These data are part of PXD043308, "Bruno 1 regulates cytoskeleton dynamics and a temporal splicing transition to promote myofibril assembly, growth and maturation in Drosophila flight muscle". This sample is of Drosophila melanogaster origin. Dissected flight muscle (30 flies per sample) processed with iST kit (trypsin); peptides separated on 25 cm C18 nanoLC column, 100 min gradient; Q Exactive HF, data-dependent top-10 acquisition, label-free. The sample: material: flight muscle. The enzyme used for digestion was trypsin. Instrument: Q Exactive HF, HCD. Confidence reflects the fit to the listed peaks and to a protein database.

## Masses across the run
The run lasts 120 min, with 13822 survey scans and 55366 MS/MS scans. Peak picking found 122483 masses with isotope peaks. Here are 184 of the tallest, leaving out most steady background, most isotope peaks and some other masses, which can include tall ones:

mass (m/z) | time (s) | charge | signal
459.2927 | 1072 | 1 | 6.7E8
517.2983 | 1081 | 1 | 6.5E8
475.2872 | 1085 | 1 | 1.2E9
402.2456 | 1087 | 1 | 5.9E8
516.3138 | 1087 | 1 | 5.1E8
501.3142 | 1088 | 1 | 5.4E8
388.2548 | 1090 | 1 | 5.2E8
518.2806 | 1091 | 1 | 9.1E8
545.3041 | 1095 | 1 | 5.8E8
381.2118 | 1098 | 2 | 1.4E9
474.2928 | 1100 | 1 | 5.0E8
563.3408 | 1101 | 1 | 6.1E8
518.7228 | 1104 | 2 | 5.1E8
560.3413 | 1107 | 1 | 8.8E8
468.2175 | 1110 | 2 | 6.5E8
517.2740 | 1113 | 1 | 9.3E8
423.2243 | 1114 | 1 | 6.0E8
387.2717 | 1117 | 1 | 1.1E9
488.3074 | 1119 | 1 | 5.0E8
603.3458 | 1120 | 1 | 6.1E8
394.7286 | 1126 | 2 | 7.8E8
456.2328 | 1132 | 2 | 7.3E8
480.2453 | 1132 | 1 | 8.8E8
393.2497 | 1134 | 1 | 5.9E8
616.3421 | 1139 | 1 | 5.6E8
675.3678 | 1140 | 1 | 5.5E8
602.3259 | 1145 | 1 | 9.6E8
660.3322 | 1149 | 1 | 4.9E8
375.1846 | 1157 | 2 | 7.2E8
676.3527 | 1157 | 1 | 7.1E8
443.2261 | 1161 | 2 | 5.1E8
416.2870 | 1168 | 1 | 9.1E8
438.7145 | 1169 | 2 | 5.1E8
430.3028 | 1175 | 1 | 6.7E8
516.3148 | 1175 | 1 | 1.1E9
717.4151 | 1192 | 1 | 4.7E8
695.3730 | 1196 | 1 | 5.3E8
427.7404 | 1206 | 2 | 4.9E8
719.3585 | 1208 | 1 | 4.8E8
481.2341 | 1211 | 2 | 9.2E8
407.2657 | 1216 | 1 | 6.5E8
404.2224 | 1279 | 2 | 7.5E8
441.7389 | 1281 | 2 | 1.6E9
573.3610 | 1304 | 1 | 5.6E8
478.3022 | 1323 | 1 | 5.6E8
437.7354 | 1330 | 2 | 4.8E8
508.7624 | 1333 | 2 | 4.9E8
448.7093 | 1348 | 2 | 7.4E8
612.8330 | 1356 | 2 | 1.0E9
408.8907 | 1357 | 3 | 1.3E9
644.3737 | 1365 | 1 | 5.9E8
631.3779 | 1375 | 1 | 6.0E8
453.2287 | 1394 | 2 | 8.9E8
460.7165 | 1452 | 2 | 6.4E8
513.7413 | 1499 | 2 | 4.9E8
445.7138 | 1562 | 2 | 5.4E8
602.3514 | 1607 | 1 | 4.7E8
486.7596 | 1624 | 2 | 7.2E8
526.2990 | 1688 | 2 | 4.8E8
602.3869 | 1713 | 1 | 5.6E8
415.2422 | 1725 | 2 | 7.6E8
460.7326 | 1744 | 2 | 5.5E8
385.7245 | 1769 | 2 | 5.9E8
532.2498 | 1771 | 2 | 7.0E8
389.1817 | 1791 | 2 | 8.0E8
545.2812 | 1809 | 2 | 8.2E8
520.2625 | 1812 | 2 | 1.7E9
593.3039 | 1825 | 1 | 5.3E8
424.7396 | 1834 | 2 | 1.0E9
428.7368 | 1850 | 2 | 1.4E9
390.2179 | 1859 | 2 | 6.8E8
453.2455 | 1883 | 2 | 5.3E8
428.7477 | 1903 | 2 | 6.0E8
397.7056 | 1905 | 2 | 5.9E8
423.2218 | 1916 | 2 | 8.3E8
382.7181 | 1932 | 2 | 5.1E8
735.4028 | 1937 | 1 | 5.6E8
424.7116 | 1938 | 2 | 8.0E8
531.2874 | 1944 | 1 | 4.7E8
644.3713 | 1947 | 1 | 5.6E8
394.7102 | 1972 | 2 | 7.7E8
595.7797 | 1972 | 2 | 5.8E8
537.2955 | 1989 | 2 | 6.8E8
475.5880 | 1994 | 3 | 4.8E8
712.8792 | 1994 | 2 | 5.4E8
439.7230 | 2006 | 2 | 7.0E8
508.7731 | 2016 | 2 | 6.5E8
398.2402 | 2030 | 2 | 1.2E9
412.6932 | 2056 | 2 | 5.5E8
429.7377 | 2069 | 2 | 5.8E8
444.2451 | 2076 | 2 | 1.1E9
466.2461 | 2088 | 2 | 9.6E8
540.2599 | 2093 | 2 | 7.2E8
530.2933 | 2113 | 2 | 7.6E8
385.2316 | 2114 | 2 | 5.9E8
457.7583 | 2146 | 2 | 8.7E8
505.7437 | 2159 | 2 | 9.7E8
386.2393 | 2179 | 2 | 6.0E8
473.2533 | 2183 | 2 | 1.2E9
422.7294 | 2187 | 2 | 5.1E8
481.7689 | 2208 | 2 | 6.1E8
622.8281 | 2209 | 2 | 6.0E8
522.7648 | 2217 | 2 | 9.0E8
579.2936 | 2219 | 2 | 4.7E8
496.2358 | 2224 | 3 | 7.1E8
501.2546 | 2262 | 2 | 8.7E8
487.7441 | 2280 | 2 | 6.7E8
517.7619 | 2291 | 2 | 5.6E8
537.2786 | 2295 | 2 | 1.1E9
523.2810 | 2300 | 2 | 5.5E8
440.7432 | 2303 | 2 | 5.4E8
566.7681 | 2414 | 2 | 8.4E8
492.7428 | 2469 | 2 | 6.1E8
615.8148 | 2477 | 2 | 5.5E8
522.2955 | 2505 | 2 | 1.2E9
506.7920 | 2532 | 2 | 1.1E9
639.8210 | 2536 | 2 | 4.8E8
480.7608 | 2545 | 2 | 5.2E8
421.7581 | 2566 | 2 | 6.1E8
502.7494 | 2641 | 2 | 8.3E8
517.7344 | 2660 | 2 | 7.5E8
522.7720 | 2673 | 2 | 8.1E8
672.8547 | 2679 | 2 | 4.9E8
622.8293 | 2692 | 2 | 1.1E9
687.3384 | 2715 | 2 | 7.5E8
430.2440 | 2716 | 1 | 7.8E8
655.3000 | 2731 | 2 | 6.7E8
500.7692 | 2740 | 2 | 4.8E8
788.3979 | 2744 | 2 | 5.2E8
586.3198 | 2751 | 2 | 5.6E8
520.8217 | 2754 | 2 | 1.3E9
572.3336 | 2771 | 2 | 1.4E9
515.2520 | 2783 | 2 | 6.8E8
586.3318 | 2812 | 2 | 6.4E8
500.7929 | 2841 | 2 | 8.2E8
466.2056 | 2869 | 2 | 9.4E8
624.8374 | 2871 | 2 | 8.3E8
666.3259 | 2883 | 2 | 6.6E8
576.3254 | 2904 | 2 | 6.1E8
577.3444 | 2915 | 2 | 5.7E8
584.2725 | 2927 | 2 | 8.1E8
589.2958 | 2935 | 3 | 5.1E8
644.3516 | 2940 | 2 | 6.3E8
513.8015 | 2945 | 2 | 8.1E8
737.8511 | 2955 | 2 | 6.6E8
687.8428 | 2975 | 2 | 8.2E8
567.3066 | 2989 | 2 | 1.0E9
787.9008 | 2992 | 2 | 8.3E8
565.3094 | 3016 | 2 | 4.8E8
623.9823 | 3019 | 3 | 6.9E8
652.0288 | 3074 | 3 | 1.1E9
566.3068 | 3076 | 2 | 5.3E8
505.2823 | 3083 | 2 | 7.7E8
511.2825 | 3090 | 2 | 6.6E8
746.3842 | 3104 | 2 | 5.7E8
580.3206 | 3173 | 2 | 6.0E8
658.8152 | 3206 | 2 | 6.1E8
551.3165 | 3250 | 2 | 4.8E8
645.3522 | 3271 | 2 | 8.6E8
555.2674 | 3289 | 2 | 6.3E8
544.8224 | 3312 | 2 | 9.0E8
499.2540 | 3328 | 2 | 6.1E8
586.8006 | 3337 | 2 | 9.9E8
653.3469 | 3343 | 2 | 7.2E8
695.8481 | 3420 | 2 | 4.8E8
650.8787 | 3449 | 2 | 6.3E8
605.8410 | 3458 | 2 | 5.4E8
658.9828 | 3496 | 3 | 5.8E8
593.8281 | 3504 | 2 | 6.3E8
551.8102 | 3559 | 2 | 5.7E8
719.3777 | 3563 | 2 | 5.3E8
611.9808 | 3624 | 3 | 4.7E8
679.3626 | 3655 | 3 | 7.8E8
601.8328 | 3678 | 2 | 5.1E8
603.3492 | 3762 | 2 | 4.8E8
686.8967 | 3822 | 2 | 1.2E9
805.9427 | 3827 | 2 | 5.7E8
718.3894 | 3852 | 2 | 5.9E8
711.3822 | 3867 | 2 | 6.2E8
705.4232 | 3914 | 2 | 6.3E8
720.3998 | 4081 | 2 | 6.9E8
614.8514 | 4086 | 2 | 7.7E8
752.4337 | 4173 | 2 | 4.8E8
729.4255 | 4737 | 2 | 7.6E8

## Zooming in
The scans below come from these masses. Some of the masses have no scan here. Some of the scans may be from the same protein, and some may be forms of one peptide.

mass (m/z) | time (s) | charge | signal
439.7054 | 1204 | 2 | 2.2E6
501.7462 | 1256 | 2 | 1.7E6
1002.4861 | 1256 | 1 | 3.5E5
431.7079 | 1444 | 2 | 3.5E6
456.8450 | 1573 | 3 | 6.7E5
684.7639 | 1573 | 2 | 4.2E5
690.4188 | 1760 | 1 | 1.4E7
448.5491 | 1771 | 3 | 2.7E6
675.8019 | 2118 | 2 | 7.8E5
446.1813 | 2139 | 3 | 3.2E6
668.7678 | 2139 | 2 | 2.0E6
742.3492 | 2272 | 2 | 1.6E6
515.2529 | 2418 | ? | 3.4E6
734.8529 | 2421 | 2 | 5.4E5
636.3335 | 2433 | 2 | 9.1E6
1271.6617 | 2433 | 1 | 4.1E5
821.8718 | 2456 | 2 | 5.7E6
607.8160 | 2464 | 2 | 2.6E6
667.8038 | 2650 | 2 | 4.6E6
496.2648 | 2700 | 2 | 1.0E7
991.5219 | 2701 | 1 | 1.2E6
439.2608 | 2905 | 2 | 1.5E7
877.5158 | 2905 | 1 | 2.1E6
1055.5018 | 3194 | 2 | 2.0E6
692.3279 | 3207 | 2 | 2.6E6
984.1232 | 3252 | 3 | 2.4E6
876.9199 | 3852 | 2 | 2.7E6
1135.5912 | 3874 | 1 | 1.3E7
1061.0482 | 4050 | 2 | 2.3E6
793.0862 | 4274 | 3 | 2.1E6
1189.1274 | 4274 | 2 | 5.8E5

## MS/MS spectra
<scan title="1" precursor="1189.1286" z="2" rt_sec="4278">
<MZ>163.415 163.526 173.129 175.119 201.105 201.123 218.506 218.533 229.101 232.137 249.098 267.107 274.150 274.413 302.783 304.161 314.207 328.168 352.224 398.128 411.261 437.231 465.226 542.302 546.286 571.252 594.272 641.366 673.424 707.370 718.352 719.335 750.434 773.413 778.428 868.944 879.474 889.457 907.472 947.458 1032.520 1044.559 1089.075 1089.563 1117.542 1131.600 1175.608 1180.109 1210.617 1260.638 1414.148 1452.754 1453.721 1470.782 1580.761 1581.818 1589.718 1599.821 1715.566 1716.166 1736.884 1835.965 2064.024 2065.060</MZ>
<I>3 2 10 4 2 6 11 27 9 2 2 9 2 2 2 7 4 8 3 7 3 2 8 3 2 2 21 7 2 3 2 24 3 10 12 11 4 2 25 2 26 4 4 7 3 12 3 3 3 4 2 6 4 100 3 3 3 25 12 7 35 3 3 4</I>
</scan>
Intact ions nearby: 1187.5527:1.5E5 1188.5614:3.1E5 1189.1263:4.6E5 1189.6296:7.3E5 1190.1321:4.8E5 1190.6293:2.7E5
Peak assignments: y1 +R at 175.119 | y2 +E at 304.161 | y4 +LE at 546.286 | y7 +GAV at 773.413 | y10 +SAL at 1044.559 | y11 +S at 1131.600 | y12 +E at 1260.638 | y14 +PL at 1470.782 | y15 +E at 1599.821 | y16 +H at 1736.884 | y16 2+ at 868.944 | y17 +V at 1835.965 | y19 +PM at 2064.024 | y19 2+ at 1032.520 | y20 2+ +L at 1089.075 | b2 +SI at 201.123 | b3 +L at 314.207 | b4 +P at 411.261 | b5 +M at 542.302 | b6 +V at 641.366 | b7 +H at 778.428 | b8 +E at 907.472 | y14-H2O at 1452.754 | y15-H2O at 1581.818 | b8-H2O at 889.457 | a2 at 173.129 | a7 at 750.434 | a8 at 879.474 | p-H2O 2+ at 1180.109 | int. PM-CO at 201.105 | int. PM at 229.101 | int. HE-H2O at 249.098 | int. HE at 267.107 | int. PMV at 328.168 | int. PMVH at 465.226 | int. PMVHE at 594.272
Peptide: SILPMVHEPLESSALGAVLEER
P(correct): 99%
Lower-ranked matches: none found
Source protein: Limpet, isoform K (Lmpt, Q7KUQ6)

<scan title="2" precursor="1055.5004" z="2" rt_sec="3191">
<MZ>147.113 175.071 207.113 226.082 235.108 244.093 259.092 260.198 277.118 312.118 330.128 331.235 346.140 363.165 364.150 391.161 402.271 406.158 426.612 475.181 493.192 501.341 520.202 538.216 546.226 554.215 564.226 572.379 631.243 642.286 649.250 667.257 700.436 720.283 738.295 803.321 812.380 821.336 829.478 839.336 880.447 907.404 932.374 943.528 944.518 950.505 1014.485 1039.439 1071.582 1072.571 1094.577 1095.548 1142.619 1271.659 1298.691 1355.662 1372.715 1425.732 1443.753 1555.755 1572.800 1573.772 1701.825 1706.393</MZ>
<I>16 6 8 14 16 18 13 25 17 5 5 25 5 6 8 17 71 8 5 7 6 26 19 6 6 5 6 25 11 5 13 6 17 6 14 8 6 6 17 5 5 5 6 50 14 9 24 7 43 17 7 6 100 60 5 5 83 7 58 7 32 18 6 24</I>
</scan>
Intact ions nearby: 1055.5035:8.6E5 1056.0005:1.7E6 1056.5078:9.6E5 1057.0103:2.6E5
Peak assignments: y1 +K at 147.113 | y2 +L at 260.198 | y3 +A at 331.235 | y4 +A at 402.271 | y5 +V at 501.341 | y6 +A at 572.379 | y7 +Q at 700.436 | y8 +E at 829.478 | y9 +N at 943.528 | y10 +Q at 1071.582 | y11 +A at 1142.619 | y12 +E at 1271.659 | y13 +T at 1372.715 | y14 +A at 1443.753 | y15 +E at 1572.800 | y16 +E at 1701.825 | b2 +SS at 175.071 | b5 +SFE at 538.216 | b6 +E at 667.257 | b7 +A at 738.295 | b8 +T at 839.336 | y14-H2O at 1425.732 | y15-NH3 at 1555.755 | b3-H2O at 244.093 | b4-H2O at 391.161 | b5-H2O at 520.202 | b6-H2O at 649.250 | b7-H2O at 720.283 | b8-H2O at 821.336 | int. SF-CO at 207.113 | int. SF at 235.108 | int. EE at 259.092 | int. FE at 277.118 | int. EEA-H2O at 312.118 | int. EEA at 330.128 | int. SFE-H2O at 346.140 | int. SFE at 364.150 | int. SFEE at 493.192
Peptide: SSSFEEATEAQNEQAVAALK
P(correct): 99%
Lower-ranked matches: none found
Source protein: Limpet, isoform K (Lmpt, Q7KUQ6)

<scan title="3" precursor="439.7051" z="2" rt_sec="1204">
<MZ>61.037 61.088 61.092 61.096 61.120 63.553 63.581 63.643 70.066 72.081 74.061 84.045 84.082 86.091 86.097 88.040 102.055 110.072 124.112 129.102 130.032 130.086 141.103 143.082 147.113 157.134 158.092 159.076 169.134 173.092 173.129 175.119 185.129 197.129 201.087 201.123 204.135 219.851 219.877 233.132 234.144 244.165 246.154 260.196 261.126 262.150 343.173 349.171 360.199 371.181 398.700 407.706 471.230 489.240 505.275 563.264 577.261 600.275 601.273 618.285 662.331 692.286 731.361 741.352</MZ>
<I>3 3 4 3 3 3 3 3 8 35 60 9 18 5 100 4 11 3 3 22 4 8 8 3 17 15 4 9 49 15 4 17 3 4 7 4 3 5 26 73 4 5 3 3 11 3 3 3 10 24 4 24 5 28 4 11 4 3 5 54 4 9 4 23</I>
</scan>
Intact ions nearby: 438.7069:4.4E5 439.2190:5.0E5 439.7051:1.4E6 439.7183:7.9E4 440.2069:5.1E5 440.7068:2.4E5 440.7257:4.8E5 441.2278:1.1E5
Peak assignments: y1 +R at 175.119 | y2 +A at 246.154 | y3 +N at 360.199 | y4 +E at 489.240 | y5 +E at 618.285 | y6 +I at 731.361 | b2 +M[Oxidation]I at 261.126 | y1-NH3 at 158.092 | y3-NH3 at 343.173 | y4-H2O at 471.230 | y5-H2O at 600.275 | b2-CH4SO at 197.129 | a2 at 233.132 | p-CH4SO 2+ at 407.706 | imm(E-H2O) at 84.045 | imm(L/I) at 86.097 | imm(E) at 102.055
Peptide: M[Oxidation]IEENAR
P(correct): 99%
Lower-ranked matches: none found
Source protein: Limpet, isoform K (Lmpt, Q7KUQ6)

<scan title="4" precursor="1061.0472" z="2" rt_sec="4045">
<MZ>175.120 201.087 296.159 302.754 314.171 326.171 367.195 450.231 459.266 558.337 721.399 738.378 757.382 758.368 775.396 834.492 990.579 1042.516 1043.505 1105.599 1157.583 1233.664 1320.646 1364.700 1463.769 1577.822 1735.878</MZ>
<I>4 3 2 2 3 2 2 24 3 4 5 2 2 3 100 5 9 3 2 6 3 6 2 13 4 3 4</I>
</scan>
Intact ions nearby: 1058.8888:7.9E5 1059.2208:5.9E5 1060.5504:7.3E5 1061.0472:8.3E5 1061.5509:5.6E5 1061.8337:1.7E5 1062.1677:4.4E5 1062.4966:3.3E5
Peak assignments: y1 +R at 175.120 | y4 +NGI at 459.266 | y5 +V at 558.337 | y6 +Y at 721.399 | y7 +L at 834.492 | y9 +GV at 990.579 | y10 +D at 1105.599 | y11 +Q at 1233.664 | y12 +M at 1364.700 | y13 +V at 1463.769 | y14 +N at 1577.822 | y16 +GT at 1735.878 | b2 +EA at 201.087 | b3 +L at 314.171 | b3-H2O at 296.159 | b4-H2O at 367.195 | b8-H2O at 738.378
Peptide: EALAGTNVMQDGVLYVNGIR at M+1
P(correct): 99%
Lower-ranked matches: none found
Source protein: Limpet, isoform K (Lmpt, Q7KUQ6)

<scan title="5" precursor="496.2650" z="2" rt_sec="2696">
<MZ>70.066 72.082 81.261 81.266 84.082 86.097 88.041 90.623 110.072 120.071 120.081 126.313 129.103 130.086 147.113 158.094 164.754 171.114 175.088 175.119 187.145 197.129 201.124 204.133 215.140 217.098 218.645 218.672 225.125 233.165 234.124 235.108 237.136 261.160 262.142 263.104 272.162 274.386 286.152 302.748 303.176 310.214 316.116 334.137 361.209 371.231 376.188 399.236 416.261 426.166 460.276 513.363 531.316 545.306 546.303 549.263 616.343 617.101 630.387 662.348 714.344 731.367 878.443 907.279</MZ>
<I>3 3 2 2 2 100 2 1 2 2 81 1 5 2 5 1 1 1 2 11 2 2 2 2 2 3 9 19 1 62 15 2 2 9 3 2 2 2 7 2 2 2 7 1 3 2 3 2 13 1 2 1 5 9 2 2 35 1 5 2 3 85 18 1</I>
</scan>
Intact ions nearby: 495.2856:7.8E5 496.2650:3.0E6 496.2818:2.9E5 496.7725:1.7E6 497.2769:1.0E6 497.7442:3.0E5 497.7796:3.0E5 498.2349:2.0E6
Peak assignments: y1 +R at 175.119 | y2 +Q at 303.176 | y3 +I at 416.261 | y4 +E at 545.306 | y5 +A at 616.343 | y6 +D at 731.367 | y7 +F at 878.443 | b2 +LF at 261.160 | b3 +D at 376.188 | y1-NH3 at 158.094 | y2-NH3 at 286.152 | y3-NH3 at 399.236 | y6-NH3 at 714.344 | a2 at 233.165 | int. FD-CO at 235.108 | int. FD at 263.104 | int. DAE at 316.116 | imm(L/I) at 86.097 | imm(D) at 88.041 | imm(F) at 120.081
Peptide: LFDAEIQR
P(correct): 99%
Lower-ranked matches: none found
Source protein: Limpet, isoform K (Lmpt, Q7KUQ6)

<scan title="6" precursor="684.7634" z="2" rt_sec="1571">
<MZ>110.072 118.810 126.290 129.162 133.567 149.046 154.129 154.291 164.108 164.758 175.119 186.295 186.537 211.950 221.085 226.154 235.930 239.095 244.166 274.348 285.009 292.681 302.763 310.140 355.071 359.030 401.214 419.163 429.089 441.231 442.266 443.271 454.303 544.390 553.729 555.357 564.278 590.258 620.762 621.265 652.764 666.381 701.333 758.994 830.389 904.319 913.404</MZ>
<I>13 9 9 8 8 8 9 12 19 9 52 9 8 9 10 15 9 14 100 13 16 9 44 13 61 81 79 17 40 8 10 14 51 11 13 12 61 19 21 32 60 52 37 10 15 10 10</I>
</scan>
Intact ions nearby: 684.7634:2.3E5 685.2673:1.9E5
Peak assignments: y1 +R at 175.119 | y3 +PE at 401.214 | y4 +Y at 564.278 | y5 +H at 701.333 | y6 +E at 830.389 | y8 2+ +EM[Oxidation] at 553.729 | b7-CH4SO at 904.319 | p-CH4SO 2+ at 652.764 | imm(H) at 110.072
Peptide: M[Oxidation]DEM[Oxidation]EHYPER
P(correct): 99%
Lower-ranked matches: none found
Source protein: Limpet, isoform K (Lmpt, Q7KUQ6)

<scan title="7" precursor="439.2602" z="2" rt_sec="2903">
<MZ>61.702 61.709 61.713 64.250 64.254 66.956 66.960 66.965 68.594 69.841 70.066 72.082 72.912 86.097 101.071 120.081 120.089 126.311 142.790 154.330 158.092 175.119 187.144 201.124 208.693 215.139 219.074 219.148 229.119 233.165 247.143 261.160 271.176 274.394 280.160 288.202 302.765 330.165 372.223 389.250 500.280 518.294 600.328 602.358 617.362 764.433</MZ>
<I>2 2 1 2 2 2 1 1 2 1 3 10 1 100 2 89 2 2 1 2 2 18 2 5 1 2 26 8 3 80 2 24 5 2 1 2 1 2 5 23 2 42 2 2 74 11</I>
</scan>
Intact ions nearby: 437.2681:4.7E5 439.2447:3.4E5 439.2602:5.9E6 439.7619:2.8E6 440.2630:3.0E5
Peak assignments: y1 +R at 175.119 | y2 +L at 288.202 | y3 +T at 389.250 | y4 +E at 518.294 | y5 +V at 617.362 | y6 +F at 764.433 | b2 +LF at 261.160 | y1-NH3 at 158.092 | y2-NH3 at 271.176 | y3-NH3 at 372.223 | y4-H2O at 500.280 | a2 at 233.165 | int. TL-CO at 187.144 | int. VE-CO at 201.124 | int. TL at 215.139 | int. FV-CO at 219.148 | int. VE at 229.119 | int. FV at 247.143 | int. VET at 330.165 | imm(V) at 72.082 | imm(L/I) at 86.097 | imm(F) at 120.081
Peptide: LFVETLR
P(correct): 99%
Lower-ranked matches: none found
Source protein: Limpet, isoform K (Lmpt, Q7KUQ6)

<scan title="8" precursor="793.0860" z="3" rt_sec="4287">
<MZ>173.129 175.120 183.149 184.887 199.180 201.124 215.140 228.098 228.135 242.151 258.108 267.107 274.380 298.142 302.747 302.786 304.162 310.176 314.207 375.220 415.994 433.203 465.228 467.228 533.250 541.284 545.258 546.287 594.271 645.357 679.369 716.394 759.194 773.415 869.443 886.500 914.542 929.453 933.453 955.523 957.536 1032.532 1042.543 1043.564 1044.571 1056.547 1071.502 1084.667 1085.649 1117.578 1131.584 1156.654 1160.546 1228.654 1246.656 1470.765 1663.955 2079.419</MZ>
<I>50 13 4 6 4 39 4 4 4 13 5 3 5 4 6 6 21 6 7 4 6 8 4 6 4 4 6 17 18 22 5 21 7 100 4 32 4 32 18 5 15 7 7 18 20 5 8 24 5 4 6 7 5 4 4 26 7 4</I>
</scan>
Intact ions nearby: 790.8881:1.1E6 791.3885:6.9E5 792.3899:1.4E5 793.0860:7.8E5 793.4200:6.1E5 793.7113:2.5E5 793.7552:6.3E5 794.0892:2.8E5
The same neutral mass as scan 1, at another charge and at about the same time. Shared peaks include that scan's b3, y1, y2, y4, y7, y10, y14 and y19 2+.
Peak assignments: y1 +R at 175.120 | y2 +E at 304.162 | y3 +E at 433.203 | y4 +L at 546.287 | y5 +V at 645.357 | y6 +A at 716.394 | y7 +G at 773.415 | y8 +L at 886.500 | y9 +A at 957.536 | y10 +S at 1044.571 | y14 at 1470.765 | y19 2+ at 1032.532 | b2 +SI at 201.124 | b3 +L at 314.207 | b11 at 1246.656 | b11-H2O at 1228.654 | a2 at 173.129 | int. GAV at 228.135 | int. ALG at 242.151 | int. HE at 267.107 | int. PMVH at 465.228 | int. PMVHE at 594.271
Peptide: SILPMVHEPLESSALGAVLEER
P(correct): 99%
Lower-ranked matches: none found
Source protein: Limpet, isoform K (Lmpt, Q7KUQ6)

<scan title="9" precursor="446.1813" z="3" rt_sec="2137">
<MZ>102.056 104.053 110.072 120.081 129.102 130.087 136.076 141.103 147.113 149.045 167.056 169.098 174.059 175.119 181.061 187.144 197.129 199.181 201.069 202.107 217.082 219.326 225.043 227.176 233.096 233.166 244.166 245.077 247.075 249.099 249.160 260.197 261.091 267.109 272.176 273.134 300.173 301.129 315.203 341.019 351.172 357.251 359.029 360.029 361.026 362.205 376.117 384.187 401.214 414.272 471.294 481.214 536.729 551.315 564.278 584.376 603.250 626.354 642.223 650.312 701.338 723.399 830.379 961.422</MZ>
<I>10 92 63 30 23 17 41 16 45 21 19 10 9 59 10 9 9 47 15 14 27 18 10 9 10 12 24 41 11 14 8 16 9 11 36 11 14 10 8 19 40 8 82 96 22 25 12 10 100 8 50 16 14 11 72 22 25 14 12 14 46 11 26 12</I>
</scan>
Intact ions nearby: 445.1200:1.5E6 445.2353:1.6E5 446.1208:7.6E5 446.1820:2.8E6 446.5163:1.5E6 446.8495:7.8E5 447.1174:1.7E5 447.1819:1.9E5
Against scan 6, this peptide measures about 31.99 Da lighter. The peaks in common include scan 6's y1, y3, y4, y5 and y6.
Peak assignments: y1 +R at 175.119 | y3 +PE at 401.214 | y4 +Y at 564.278 | y5 +H at 701.338 | y5 2+ at 351.172 | y6 +E at 830.379 | y7 +M at 961.422 | y7 2+ at 481.214 | y9 2+ +DE at 603.250 | b2 +MD at 247.075 | b3 +E at 376.117 | y3-NH3 at 384.187 | y8-H2O 2+ at 536.729 | imm(E) at 102.056 | imm(M) at 104.053 | imm(H) at 110.072 | imm(Y) at 136.076
Peptide: MDEMEHYPER
P(correct): 99%
Lower-ranked matches: none found
Source protein: Limpet, isoform K (Lmpt, Q7KUQ6)

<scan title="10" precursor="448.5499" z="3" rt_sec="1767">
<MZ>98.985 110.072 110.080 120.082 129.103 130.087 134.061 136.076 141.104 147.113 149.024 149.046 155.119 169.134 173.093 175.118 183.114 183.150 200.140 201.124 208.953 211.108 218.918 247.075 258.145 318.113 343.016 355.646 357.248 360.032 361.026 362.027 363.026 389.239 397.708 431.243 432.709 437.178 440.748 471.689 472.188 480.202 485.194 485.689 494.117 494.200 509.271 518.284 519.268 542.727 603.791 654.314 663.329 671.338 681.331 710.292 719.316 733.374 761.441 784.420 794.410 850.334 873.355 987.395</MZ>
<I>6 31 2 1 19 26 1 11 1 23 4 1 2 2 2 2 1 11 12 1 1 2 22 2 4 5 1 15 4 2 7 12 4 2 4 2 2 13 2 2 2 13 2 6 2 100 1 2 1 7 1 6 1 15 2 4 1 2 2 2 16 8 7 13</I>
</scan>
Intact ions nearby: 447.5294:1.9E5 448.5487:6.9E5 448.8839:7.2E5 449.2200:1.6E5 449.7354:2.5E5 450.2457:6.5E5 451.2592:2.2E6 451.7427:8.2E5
Peak assignments: y1 +K at 147.113 | y3 +PI at 357.248 | y10 2+ at 603.791 | b6 at 710.292 | b6 2+ at 355.646 | b7 +Y at 873.355 | b7 2+ at 437.178 | b8 +N at 987.395 | b8 2+ at 494.200 | b9 2+ +P at 542.727 | y1-H2O at 129.103 | y1-NH3 at 130.087 | b8-H2O 2+ at 485.194 | b8-NH3 2+ at 485.689 | imm(H) at 110.072 | imm(Y) at 136.076
Peptide: HGDREDYNPIK
P(correct): 99%
Lower-ranked matches: none found
Source protein: Limpet, isoform K (Lmpt, Q7KUQ6)

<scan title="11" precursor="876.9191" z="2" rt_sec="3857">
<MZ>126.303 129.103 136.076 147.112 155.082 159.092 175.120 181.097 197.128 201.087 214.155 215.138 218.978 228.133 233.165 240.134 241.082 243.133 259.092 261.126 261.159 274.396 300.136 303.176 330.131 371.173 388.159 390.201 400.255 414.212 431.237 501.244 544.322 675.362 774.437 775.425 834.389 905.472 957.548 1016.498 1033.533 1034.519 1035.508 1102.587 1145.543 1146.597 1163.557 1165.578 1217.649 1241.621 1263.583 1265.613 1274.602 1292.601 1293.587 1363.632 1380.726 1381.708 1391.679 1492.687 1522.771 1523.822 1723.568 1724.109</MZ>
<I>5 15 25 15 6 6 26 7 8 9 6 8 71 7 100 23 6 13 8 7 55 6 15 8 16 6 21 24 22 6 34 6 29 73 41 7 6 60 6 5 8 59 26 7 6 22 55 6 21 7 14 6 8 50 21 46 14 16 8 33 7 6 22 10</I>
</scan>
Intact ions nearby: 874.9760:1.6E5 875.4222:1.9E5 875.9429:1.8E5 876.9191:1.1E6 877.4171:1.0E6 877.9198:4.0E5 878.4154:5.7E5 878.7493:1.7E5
Peak assignments: y1 +R at 175.120 | y2 +Q at 303.176 | y3 +Q at 431.237 | y4 +L at 544.322 | y5 +M at 675.362 | y6 +V at 774.437 | y7 +M at 905.472 | y8 +E at 1034.519 | y9 +E at 1163.557 | y10 +E at 1292.601 | y11 +A at 1363.632 | y12 +E at 1492.687 | b2 +FL at 261.159 | b3 +E at 390.201 | y3-NH3 at 414.212 | y8-H2O at 1016.498 | y9-H2O at 1145.543 | y10-H2O at 1274.602 | a2 at 233.165 | int. EA at 201.087 | int. LE-CO at 215.138 | int. EE-H2O at 241.082 | int. LE at 243.133 | int. EE at 259.092 | int. EAE at 330.131
Peptide: FLEAEEEMVMLQQR
P(correct): 99%
Lower-ranked matches: none found
Source protein: Limpet, isoform K (Lmpt, Q7KUQ6)

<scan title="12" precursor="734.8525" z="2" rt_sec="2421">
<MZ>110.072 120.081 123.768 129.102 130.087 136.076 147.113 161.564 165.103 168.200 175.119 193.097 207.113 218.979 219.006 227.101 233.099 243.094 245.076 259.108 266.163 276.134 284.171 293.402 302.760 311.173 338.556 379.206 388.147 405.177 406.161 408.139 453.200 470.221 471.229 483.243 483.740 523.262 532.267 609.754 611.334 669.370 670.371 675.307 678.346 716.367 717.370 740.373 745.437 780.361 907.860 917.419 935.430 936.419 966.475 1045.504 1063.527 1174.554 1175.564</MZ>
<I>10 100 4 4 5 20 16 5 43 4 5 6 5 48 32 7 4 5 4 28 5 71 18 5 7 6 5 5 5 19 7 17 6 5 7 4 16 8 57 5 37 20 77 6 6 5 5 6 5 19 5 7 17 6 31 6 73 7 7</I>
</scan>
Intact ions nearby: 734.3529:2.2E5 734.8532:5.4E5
Peak assignments: y1 +K at 147.113 | y2 +H at 284.171 | y5 +PMV at 611.334 | y6 +E at 740.373 | y8 +PE at 966.475 | y8 2+ at 483.740 | y9 +P at 1063.527 | y9 2+ at 532.267 | b2 +FQ at 276.134 | b3 +E at 405.177 | y1-H2O at 129.102 | y1-NH3 at 130.087 | y2-H2O at 266.163 | y9-H2O at 1045.504 | y9-H2O 2+ at 523.262 | y10-H2O at 1174.554 | b2-NH3 at 259.108 | b3-NH3 at 388.147 | b8-H2O at 936.419 | int. EP at 227.101 | int. EPPE at 453.200 | imm(H) at 110.072 | imm(F) at 120.081 | y10-H2O iso1 at 1175.564
Peptide: FQEPPEEPMVHK at M+1
P(correct): 99%
Lower-ranked matches: none found
Source protein: Limpet, isoform K (Lmpt, Q7KUQ6)

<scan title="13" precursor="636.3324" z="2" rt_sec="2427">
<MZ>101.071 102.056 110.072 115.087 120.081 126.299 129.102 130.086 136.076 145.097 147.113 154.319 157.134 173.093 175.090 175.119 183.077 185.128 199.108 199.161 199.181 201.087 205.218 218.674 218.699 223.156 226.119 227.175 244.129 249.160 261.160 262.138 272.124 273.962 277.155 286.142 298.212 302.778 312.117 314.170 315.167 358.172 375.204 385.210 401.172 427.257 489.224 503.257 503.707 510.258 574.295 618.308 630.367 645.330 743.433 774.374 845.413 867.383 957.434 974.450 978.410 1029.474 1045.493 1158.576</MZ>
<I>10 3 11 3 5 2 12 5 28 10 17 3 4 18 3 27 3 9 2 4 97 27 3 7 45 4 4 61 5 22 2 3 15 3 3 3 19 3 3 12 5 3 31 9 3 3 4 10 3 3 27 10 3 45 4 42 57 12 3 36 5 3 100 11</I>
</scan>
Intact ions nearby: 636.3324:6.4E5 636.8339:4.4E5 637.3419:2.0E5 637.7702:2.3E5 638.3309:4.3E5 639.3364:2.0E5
Peak assignments: y1 +R at 175.119 | y3 +AE at 375.204 | y4 +Q at 503.257 | y5 +A at 574.295 | y6 +A at 645.330 | y7 +E at 774.374 | y8 +A at 845.413 | y9 +E at 974.450 | y10 +A at 1045.493 | y11 +L at 1158.576 | b2 +IL at 227.175 | b3 +A at 298.212 | b4 +E at 427.257 | y3-NH3 at 358.172 | y9-NH3 at 957.434 | a2 at 199.181 | int. LA-CO at 157.134 | int. AE-CO at 173.093 | int. AE-H2O at 183.077 | int. LA at 185.128 | int. AE at 201.087 | int. AEA at 272.124 | int. LAE at 314.170 | int. LAEA at 385.210 | imm(Q) at 101.071 | imm(E) at 102.056
Peptide: ILAEAEAAQAER
P(correct): 99%
Lower-ranked matches: none found
Source protein: Limpet, isoform K (Lmpt, Q7KUQ6)

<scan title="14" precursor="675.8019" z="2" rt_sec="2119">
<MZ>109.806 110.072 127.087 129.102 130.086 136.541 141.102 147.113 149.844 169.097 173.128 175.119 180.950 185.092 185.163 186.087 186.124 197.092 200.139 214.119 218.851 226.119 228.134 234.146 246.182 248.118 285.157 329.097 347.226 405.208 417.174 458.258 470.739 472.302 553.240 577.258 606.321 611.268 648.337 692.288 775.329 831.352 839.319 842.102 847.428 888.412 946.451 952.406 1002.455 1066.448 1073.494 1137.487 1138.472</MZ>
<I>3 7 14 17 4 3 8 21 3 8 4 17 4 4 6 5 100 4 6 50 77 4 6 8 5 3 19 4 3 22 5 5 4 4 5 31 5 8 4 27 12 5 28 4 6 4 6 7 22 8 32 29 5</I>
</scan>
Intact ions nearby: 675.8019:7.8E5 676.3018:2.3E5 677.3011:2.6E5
Peak assignments: y1 +R at 175.119 | y3 +TE at 405.208 | y5 +GD at 577.258 | y6 +D at 692.288 | y7 +M[Oxidation] at 839.319 | y8 +L at 952.406 | y9 +N at 1066.448 | y10 +A at 1137.487 | b2 +NV at 214.119 | b3 +A at 285.157 | y8-CH4SO at 888.412 | y9-CH4SO at 1002.455 | b2-NH3 at 197.092 | a2 at 186.124 | int. AN at 186.087 | int. NL-CO at 200.139 | int. NL at 228.134
Peptide: NVANLM[Oxidation]DGDTER
P(correct): 99%
Lower-ranked matches: none found
Source protein: Limpet, isoform K (Lmpt, Q7KUQ6)

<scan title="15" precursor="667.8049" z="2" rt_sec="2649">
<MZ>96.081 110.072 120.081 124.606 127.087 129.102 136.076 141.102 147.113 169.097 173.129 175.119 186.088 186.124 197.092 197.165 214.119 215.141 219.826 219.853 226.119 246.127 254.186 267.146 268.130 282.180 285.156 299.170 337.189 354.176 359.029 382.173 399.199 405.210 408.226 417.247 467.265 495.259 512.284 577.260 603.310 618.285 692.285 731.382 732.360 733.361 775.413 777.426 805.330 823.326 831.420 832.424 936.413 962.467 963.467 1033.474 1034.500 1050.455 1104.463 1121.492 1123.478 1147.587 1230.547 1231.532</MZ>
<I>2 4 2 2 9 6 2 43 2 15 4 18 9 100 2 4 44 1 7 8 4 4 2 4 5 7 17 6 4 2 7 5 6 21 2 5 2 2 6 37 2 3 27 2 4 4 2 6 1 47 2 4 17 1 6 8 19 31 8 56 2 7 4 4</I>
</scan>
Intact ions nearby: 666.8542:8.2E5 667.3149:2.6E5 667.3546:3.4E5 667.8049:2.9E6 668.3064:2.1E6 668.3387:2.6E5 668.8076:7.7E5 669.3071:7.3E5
Compared with scan 14, this peptide measures about 15.99 Da lighter. Shared peaks include scan 14's b2, b3, y1, y3, y5 and y6. Moved by the same mass: that scan's y7 to 823.326, y8 to 936.413, y9 to 1050.455, y10 to 1121.492.
Peak assignments: y1 +R at 175.119 | y3 +TE at 405.210 | y5 +GD at 577.260 | y6 +D at 692.285 | y7 +M at 823.326 | y8 +L at 936.413 | y9 +N at 1050.455 | y10 +A at 1121.492 | b2 +NV at 214.119 | b3 +A at 285.156 | b4 +N at 399.199 | b5 +L at 512.284 | y10-NH3 at 1104.463 | b2-NH3 at 197.092 | b3-H2O at 267.146 | b3-NH3 at 268.130 | b4-NH3 at 382.173 | b5-NH3 at 495.259 | a2 at 186.124 | int. AN at 186.088 | int. ANL at 299.170
Peptide: NVANLMDGDTER
P(correct): 99%
Lower-ranked matches: none found
Source protein: Limpet, isoform K (Lmpt, Q7KUQ6)

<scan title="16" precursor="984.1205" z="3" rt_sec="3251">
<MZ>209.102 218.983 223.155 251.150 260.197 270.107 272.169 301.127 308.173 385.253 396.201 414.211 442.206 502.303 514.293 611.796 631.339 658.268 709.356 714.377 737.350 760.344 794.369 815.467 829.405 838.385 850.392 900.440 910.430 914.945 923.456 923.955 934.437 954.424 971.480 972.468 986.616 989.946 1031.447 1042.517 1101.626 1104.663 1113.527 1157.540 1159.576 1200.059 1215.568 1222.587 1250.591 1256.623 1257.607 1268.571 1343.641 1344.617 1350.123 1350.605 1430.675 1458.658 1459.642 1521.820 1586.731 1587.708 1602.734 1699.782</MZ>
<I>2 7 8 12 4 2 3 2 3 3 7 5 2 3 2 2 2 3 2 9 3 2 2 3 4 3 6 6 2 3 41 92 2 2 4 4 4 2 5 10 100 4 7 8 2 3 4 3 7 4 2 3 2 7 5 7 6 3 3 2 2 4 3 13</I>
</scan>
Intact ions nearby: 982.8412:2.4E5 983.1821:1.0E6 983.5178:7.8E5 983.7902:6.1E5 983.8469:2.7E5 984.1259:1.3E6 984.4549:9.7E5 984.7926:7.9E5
Peak assignments: y2 +PR at 272.169 | y3 +L at 385.253 | y4 +E at 514.293 | y6 +AE at 714.377 | y7 +D at 829.405 | y8 +A at 900.440 | y9 +A at 971.480 | y10 +A at 1042.517 | y11 +D at 1157.540 | y12 +V at 1256.623 | y13 +S at 1343.641 | y14 +S at 1430.675 | y16 +GD at 1602.734 | y17 +P at 1699.782 | y17 2+ at 850.392 | y22 2+ at 1200.059 | y23 2+ +H at 1268.571 | y24 2+ +Y at 1350.123 | b2 +HL at 251.150 | b3 +Y at 414.211 | b5 +HW at 737.350 | b8 +TFQ at 1113.527 | b9 +H at 1250.591 | b12 2+ +PGD at 760.344 | b16 2+ at 954.424 | b17 2+ +A at 989.946 | y8-NH3 2+ at 442.206 | b3-H2O at 396.201 | a2 at 223.155 | a5 at 709.356 | a9 at 1222.587 | int. PGD at 270.107
Peptide: HLYHWTFQHPGDSSVDAAADAEELPR at M+1
P(correct): 99%
Lower-ranked matches: none found
Source protein: Limpet, isoform K (Lmpt, Q7KUQ6)

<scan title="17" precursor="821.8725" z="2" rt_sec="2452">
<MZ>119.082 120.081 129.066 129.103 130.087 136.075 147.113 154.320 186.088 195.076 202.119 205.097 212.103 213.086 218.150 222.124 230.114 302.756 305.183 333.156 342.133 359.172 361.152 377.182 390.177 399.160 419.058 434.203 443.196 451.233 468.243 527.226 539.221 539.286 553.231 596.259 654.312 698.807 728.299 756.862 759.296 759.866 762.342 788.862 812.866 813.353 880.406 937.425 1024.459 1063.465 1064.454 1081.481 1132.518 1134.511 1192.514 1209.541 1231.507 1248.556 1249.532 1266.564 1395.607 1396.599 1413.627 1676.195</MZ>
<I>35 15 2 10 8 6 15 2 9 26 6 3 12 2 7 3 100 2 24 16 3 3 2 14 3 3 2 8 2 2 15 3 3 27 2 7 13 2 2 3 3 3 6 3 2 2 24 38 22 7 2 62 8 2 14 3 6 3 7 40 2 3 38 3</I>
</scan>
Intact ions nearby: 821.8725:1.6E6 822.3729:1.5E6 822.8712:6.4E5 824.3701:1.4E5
Peak assignments: y1 +K at 147.113 | y2 +A at 218.150 | y3 +S at 305.183 | y4 +Y at 468.243 | y5 +A at 539.286 | y6 +D at 654.312 | y8 +PE at 880.406 | y9 +G at 937.425 | y10 +S at 1024.459 | y11 +G at 1081.481 | y12 +Q at 1209.541 | y13 +G at 1266.564 | y14 +F at 1413.627 | b2 +TQ at 230.114 | b3 +F at 377.182 | b4 +G at 434.203 | y1-H2O at 129.103 | y1-NH3 at 130.087 | y11-H2O at 1063.465 | y11-NH3 at 1064.454 | y12-NH3 at 1192.514 | y13-H2O at 1248.556 | y13-NH3 at 1249.532 | y14-H2O at 1395.607 | y14-NH3 at 1396.599 | y14-NH3 2+ at 698.807 | y15-H2O 2+ at 762.342 | b2-H2O at 212.103 | b2-NH3 at 213.086 | b3-H2O at 359.172 | a2 at 202.119 | p-H2O 2+ at 812.866 | p-NH3 2+ at 813.353 | int. GQ at 186.088 | int. FG at 205.097 | int. QFG at 333.156 | int. FGQG at 390.177 | imm(F) at 120.081 | imm(Y) at 136.075
Peptide: TQFGQGSGPEDAYSAK
P(correct): 99%
Lower-ranked matches: none found
Source protein: Limpet, isoform K (Lmpt, Q7KUQ6)

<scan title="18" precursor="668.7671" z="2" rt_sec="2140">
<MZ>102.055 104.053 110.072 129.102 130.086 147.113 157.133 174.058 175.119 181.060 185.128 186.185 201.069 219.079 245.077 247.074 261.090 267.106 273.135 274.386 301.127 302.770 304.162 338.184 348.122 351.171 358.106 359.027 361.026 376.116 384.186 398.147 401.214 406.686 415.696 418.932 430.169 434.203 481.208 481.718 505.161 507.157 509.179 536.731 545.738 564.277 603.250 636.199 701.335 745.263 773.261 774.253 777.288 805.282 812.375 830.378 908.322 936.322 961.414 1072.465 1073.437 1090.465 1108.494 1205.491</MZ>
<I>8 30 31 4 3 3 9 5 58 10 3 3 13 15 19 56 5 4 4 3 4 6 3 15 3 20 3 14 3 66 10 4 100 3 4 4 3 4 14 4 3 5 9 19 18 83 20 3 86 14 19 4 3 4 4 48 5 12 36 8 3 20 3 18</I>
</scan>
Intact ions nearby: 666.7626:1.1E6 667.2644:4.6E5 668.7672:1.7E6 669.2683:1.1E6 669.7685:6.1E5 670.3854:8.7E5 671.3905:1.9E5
The same neutral mass as scan 9, at another charge and at about the same time. The peaks in common include that scan's y3, y4, y5, y5 2+, y6, y7, y7 2+ and y9 2+.
Peak assignments: y1 +R at 175.119 | y2 +E at 304.162 | y3 +P at 401.214 | y4 +Y at 564.277 | y5 +H at 701.335 | y5 2+ at 351.171 | y6 +E at 830.378 | y6 2+ at 415.696 | y7 +M at 961.414 | y7 2+ at 481.208 | y8 +E at 1090.465 | y8 2+ at 545.738 | y9 +D at 1205.491 | y9 2+ at 603.250 | b2 +MD at 247.074 | b3 +E at 376.116 | b4 +M at 507.157 | b5 +E at 636.199 | b6 +H at 773.261 | b7 +Y at 936.322 | y3-NH3 at 384.186 | y6-H2O at 812.375 | y6-H2O 2+ at 406.686 | y8-H2O at 1072.465 | y8-NH3 at 1073.437 | y8-H2O 2+ at 536.731 | b3-H2O at 358.106 | a2 at 219.079 | a3 at 348.122 | a6 at 745.263 | a7 at 908.322 | int. DE at 245.077 | int. EM at 261.090 | int. EH at 267.106 | int. HY-CO at 273.135 | int. HY at 301.127 | int. MEH at 398.147 | int. EHY at 430.169 | int. DEME at 505.161 | imm(E) at 102.055 | imm(M) at 104.053 | imm(H) at 110.072
Peptide: MDEMEHYPER
P(correct): 99%
Lower-ranked matches: none found
Source protein: Limpet, isoform K (Lmpt, Q7KUQ6)

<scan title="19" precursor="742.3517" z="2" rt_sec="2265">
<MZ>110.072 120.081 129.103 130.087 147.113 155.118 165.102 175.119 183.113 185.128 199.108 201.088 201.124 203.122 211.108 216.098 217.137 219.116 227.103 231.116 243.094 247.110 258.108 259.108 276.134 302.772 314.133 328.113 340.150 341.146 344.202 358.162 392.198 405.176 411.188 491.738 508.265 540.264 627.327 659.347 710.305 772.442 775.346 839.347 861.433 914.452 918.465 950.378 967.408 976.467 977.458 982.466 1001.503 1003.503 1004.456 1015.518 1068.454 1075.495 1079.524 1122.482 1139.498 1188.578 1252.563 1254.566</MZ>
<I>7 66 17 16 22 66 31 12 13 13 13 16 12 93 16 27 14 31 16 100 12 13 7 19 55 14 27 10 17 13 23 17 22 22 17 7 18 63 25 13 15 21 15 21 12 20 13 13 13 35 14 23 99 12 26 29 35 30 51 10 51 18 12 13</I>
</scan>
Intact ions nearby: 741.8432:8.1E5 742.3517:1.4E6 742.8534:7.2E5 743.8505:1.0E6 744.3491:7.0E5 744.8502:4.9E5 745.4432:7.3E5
Peak assignments: y1 +K at 147.113 | y5 at 627.327 | y8 +PEE at 982.466 | y8 2+ at 491.738 | y9 +P at 1079.524 | y9 2+ at 540.264 | b2 +FQ at 276.134 | b3 +E at 405.176 | y1-H2O at 129.103 | y1-NH3 at 130.087 | y8-CH4SO at 918.465 | y9-CH4SO at 1015.518 | y9-CH4SO 2+ at 508.265 | b2-NH3 at 259.108 | b6-H2O at 710.305 | b7-H2O at 839.347 | imm(H) at 110.072 | imm(F) at 120.081
Peptide: FQEPPEEPM[Oxidation]VHK
P(correct): 90%
Lower-ranked matches: none found
Source protein: Limpet, isoform K (Lmpt, Q7KUQ6)

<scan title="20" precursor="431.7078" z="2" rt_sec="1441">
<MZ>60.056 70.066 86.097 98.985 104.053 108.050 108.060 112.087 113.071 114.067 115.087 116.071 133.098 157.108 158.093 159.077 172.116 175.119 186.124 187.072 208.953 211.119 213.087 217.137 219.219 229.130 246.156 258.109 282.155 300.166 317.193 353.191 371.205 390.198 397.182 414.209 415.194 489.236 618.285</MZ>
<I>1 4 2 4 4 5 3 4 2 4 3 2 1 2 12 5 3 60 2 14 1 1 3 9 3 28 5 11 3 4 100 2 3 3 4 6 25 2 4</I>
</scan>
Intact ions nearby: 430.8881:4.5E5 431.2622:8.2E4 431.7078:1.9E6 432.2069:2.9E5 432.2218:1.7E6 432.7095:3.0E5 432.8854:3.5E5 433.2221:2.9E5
Compared with scan 3, the neutral mass is about 15.99 Da lighter. The peaks in common include scan 3's y1, y2, y4 and y5.
Peak assignments: y1 +R at 175.119 | y2 +A at 246.156 | y4 +EN at 489.236 | y5 +E at 618.285 | y1-H2O at 157.108 | y1-NH3 at 158.093 | y2-NH3 at 229.130 | a2 at 217.137 | imm(L/I) at 86.097 | imm(M) at 104.053 | imm(R-NH3) at 112.087
Peptide: MIEENAR
P(correct): 80%
Lower-ranked matches: PFENEAR (prob. 15%)
Source protein: Limpet, isoform K (Lmpt, Q7KUQ6), if the peptide is right

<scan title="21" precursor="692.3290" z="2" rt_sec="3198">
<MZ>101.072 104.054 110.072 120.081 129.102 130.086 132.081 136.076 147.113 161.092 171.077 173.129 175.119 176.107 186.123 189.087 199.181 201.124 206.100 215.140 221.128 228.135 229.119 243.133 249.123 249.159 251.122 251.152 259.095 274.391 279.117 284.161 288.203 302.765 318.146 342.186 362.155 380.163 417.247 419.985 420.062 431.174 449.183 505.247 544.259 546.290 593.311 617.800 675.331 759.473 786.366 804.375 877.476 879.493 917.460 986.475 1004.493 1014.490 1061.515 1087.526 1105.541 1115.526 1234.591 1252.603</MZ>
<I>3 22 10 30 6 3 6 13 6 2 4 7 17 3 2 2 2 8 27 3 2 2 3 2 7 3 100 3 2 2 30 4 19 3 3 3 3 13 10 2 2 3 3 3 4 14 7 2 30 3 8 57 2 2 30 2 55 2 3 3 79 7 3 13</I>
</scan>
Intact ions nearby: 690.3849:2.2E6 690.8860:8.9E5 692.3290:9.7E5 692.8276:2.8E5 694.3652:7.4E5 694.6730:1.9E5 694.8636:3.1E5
Peak assignments: y1 +R at 175.119 | y2 +L at 288.203 | y3 +E at 417.247 | y4 +E at 546.290 | y5 +E at 675.331 | y6 +E at 804.375 | y7 +L at 917.460 | y8 +S at 1004.493 | y9 +T at 1105.541 | y10 +F at 1252.603 | b2 +MF at 279.117 | b3 +T at 380.163 | y6-H2O at 786.366 | y8-H2O at 986.475 | y9-H2O at 1087.526 | y10-H2O at 1234.591 | y10-H2O 2+ at 617.800 | b3-H2O at 362.155 | b4-H2O at 449.183 | a2 at 251.122 | int. TS-CO at 161.092 | int. TS-H2O at 171.077 | int. SL-CO at 173.129 | int. TS at 189.087 | int. SL at 201.124 | int. LE-CO at 215.140 | int. FT-CO at 221.128 | int. LE at 243.133 | int. FT at 249.123 | int. EE at 259.095 | imm(M) at 104.054 | imm(F) at 120.081
Peptide: MFTSLEEEELR
P(correct): 99%
Lower-ranked matches: none found
Source protein: Limpet, isoform K (Lmpt, Q7KUQ6)

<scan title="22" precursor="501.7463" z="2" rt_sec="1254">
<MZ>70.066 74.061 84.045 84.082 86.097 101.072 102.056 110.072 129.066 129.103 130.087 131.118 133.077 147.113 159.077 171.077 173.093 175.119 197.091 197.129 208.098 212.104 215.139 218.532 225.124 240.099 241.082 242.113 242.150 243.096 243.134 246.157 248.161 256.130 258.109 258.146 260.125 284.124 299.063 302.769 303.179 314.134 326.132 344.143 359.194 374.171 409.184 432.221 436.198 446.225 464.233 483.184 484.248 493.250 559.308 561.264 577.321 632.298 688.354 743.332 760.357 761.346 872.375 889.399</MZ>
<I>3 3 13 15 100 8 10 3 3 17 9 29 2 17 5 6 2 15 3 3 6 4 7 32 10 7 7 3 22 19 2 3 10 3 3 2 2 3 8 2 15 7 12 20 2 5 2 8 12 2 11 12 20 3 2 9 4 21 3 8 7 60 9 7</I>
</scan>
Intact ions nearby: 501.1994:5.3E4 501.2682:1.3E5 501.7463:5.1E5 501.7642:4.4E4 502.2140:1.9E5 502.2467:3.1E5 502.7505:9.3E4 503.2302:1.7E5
Peak assignments: y1 +R at 175.119 | y2 +Q at 303.179 | y3 +E at 432.221 | y4 +E at 561.264 | y5 +A at 632.298 | y6 +E at 761.346 | y7 +Q at 889.399 | b2 +LQ at 242.150 | y6-H2O at 743.332 | y7-NH3 at 872.375 | y7-H2O 2+ at 436.198 | b2-NH3 at 225.124 | int. QE-H2O at 240.099 | int. QE at 258.109 | imm(E-H2O) at 84.045 | imm(L/I) at 86.097 | imm(Q) at 101.072 | imm(E) at 102.056
Peptide: LQEAEEQR
P(correct): 99%
Lower-ranked matches: none found
Source protein: Limpet, isoform K (Lmpt, Q7KUQ6)

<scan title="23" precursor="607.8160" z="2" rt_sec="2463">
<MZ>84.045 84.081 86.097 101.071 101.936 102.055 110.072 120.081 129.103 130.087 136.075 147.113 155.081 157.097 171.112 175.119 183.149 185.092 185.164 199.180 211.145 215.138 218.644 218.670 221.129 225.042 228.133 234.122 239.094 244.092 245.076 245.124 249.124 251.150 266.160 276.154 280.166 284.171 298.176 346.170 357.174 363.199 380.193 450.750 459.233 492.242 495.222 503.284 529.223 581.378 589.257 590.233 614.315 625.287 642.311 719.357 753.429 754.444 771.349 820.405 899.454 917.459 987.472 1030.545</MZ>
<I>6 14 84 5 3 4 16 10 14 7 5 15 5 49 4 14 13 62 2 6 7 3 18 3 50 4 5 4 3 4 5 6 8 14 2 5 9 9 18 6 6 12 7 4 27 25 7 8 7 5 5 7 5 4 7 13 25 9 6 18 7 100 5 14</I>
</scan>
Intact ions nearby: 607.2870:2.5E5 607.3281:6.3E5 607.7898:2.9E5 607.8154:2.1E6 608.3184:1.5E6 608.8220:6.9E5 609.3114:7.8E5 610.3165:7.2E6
Peak assignments: y1 +K at 147.113 | y2 +E at 276.154 | y4 +NL at 503.284 | y6 +SE at 719.357 | y7 +T at 820.405 | y8 +P at 917.459 | y8 2+ at 459.233 | y9 +L at 1030.545 | b2 +SP at 185.092 | b3 +L at 298.176 | y1-H2O at 129.103 | y1-NH3 at 130.087 | y5-H2O at 614.315 | y8-H2O at 899.454 | b3-H2O at 280.166 | a2 at 157.097 | int. PL-CO at 183.149 | int. PL at 211.145 | int. NL at 228.133 | int. EN at 244.092 | int. PTSEN at 529.223 | int. PTSENL at 642.311 | imm(E-H2O) at 84.045 | imm(K-NH3) at 84.081 | imm(L/I) at 86.097 | imm(E) at 102.055
Peptide: SPLPTSENLEK
P(correct): 99%
Lower-ranked matches: none found
Source protein: Limpet, isoform K (Lmpt, Q7KUQ6)

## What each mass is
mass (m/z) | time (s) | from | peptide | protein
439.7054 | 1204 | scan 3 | M[Oxidation]IEENAR | Lmpt
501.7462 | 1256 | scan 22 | LQEAEEQR | Lmpt
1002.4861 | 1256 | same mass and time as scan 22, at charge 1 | LQEAEEQR | Lmpt
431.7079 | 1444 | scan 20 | MIEENAR (uncertain) | Lmpt, if the peptide is right
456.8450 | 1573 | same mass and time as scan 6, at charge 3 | M[Oxidation]DEM[Oxidation]EHYPER | Lmpt
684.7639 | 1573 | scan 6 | M[Oxidation]DEM[Oxidation]EHYPER | Lmpt
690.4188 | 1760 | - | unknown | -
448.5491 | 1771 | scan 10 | HGDREDYNPIK | Lmpt
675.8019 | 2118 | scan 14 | NVANLM[Oxidation]DGDTER | Lmpt
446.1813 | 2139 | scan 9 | MDEMEHYPER | Lmpt
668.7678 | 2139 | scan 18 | MDEMEHYPER | Lmpt
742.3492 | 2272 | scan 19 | FQEPPEEPM[Oxidation]VHK | Lmpt
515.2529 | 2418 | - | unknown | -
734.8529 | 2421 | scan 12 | FQEPPEEPMVHK at M+1 | Lmpt
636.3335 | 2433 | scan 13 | ILAEAEAAQAER | Lmpt
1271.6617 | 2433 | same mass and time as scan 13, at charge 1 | ILAEAEAAQAER | Lmpt
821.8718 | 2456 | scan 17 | TQFGQGSGPEDAYSAK | Lmpt
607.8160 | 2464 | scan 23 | SPLPTSENLEK | Lmpt
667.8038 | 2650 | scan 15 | NVANLMDGDTER | Lmpt
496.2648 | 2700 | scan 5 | LFDAEIQR | Lmpt
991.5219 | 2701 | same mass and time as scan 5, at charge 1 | LFDAEIQR | Lmpt
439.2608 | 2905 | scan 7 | LFVETLR | Lmpt
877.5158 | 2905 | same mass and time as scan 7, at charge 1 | LFVETLR | Lmpt
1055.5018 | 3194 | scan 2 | SSSFEEATEAQNEQAVAALK | Lmpt
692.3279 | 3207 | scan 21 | MFTSLEEEELR | Lmpt
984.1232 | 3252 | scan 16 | HLYHWTFQHPGDSSVDAAADAEELPR at M+1 | Lmpt
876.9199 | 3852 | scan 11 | FLEAEEEMVMLQQR | Lmpt
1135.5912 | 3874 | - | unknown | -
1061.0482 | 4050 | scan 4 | EALAGTNVMQDGVLYVNGIR at M+1 | Lmpt
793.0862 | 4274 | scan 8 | SILPMVHEPLESSALGAVLEER | Lmpt
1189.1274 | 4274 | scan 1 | SILPMVHEPLESSALGAVLEER | Lmpt

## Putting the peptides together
- Scans 1, 2, 3, 4, 5, 6, 7, 8, 9, 10, 11, 12, 13, 14, 15, 16, 17, 18, 19, 21, 22 and 23: 17 peptides of Limpet, isoform K (Lmpt, Q7KUQ6). These scans cover residues 34-59, 75-94, 216-223, 254-265, 267-274, 337-343, 345-358, 392-403, 406-421, 532-553, 645-664, 717-726, 796-807, 861-882, 901-911 and 985-991 of its 2147 residues. Scan 20 may belong here too.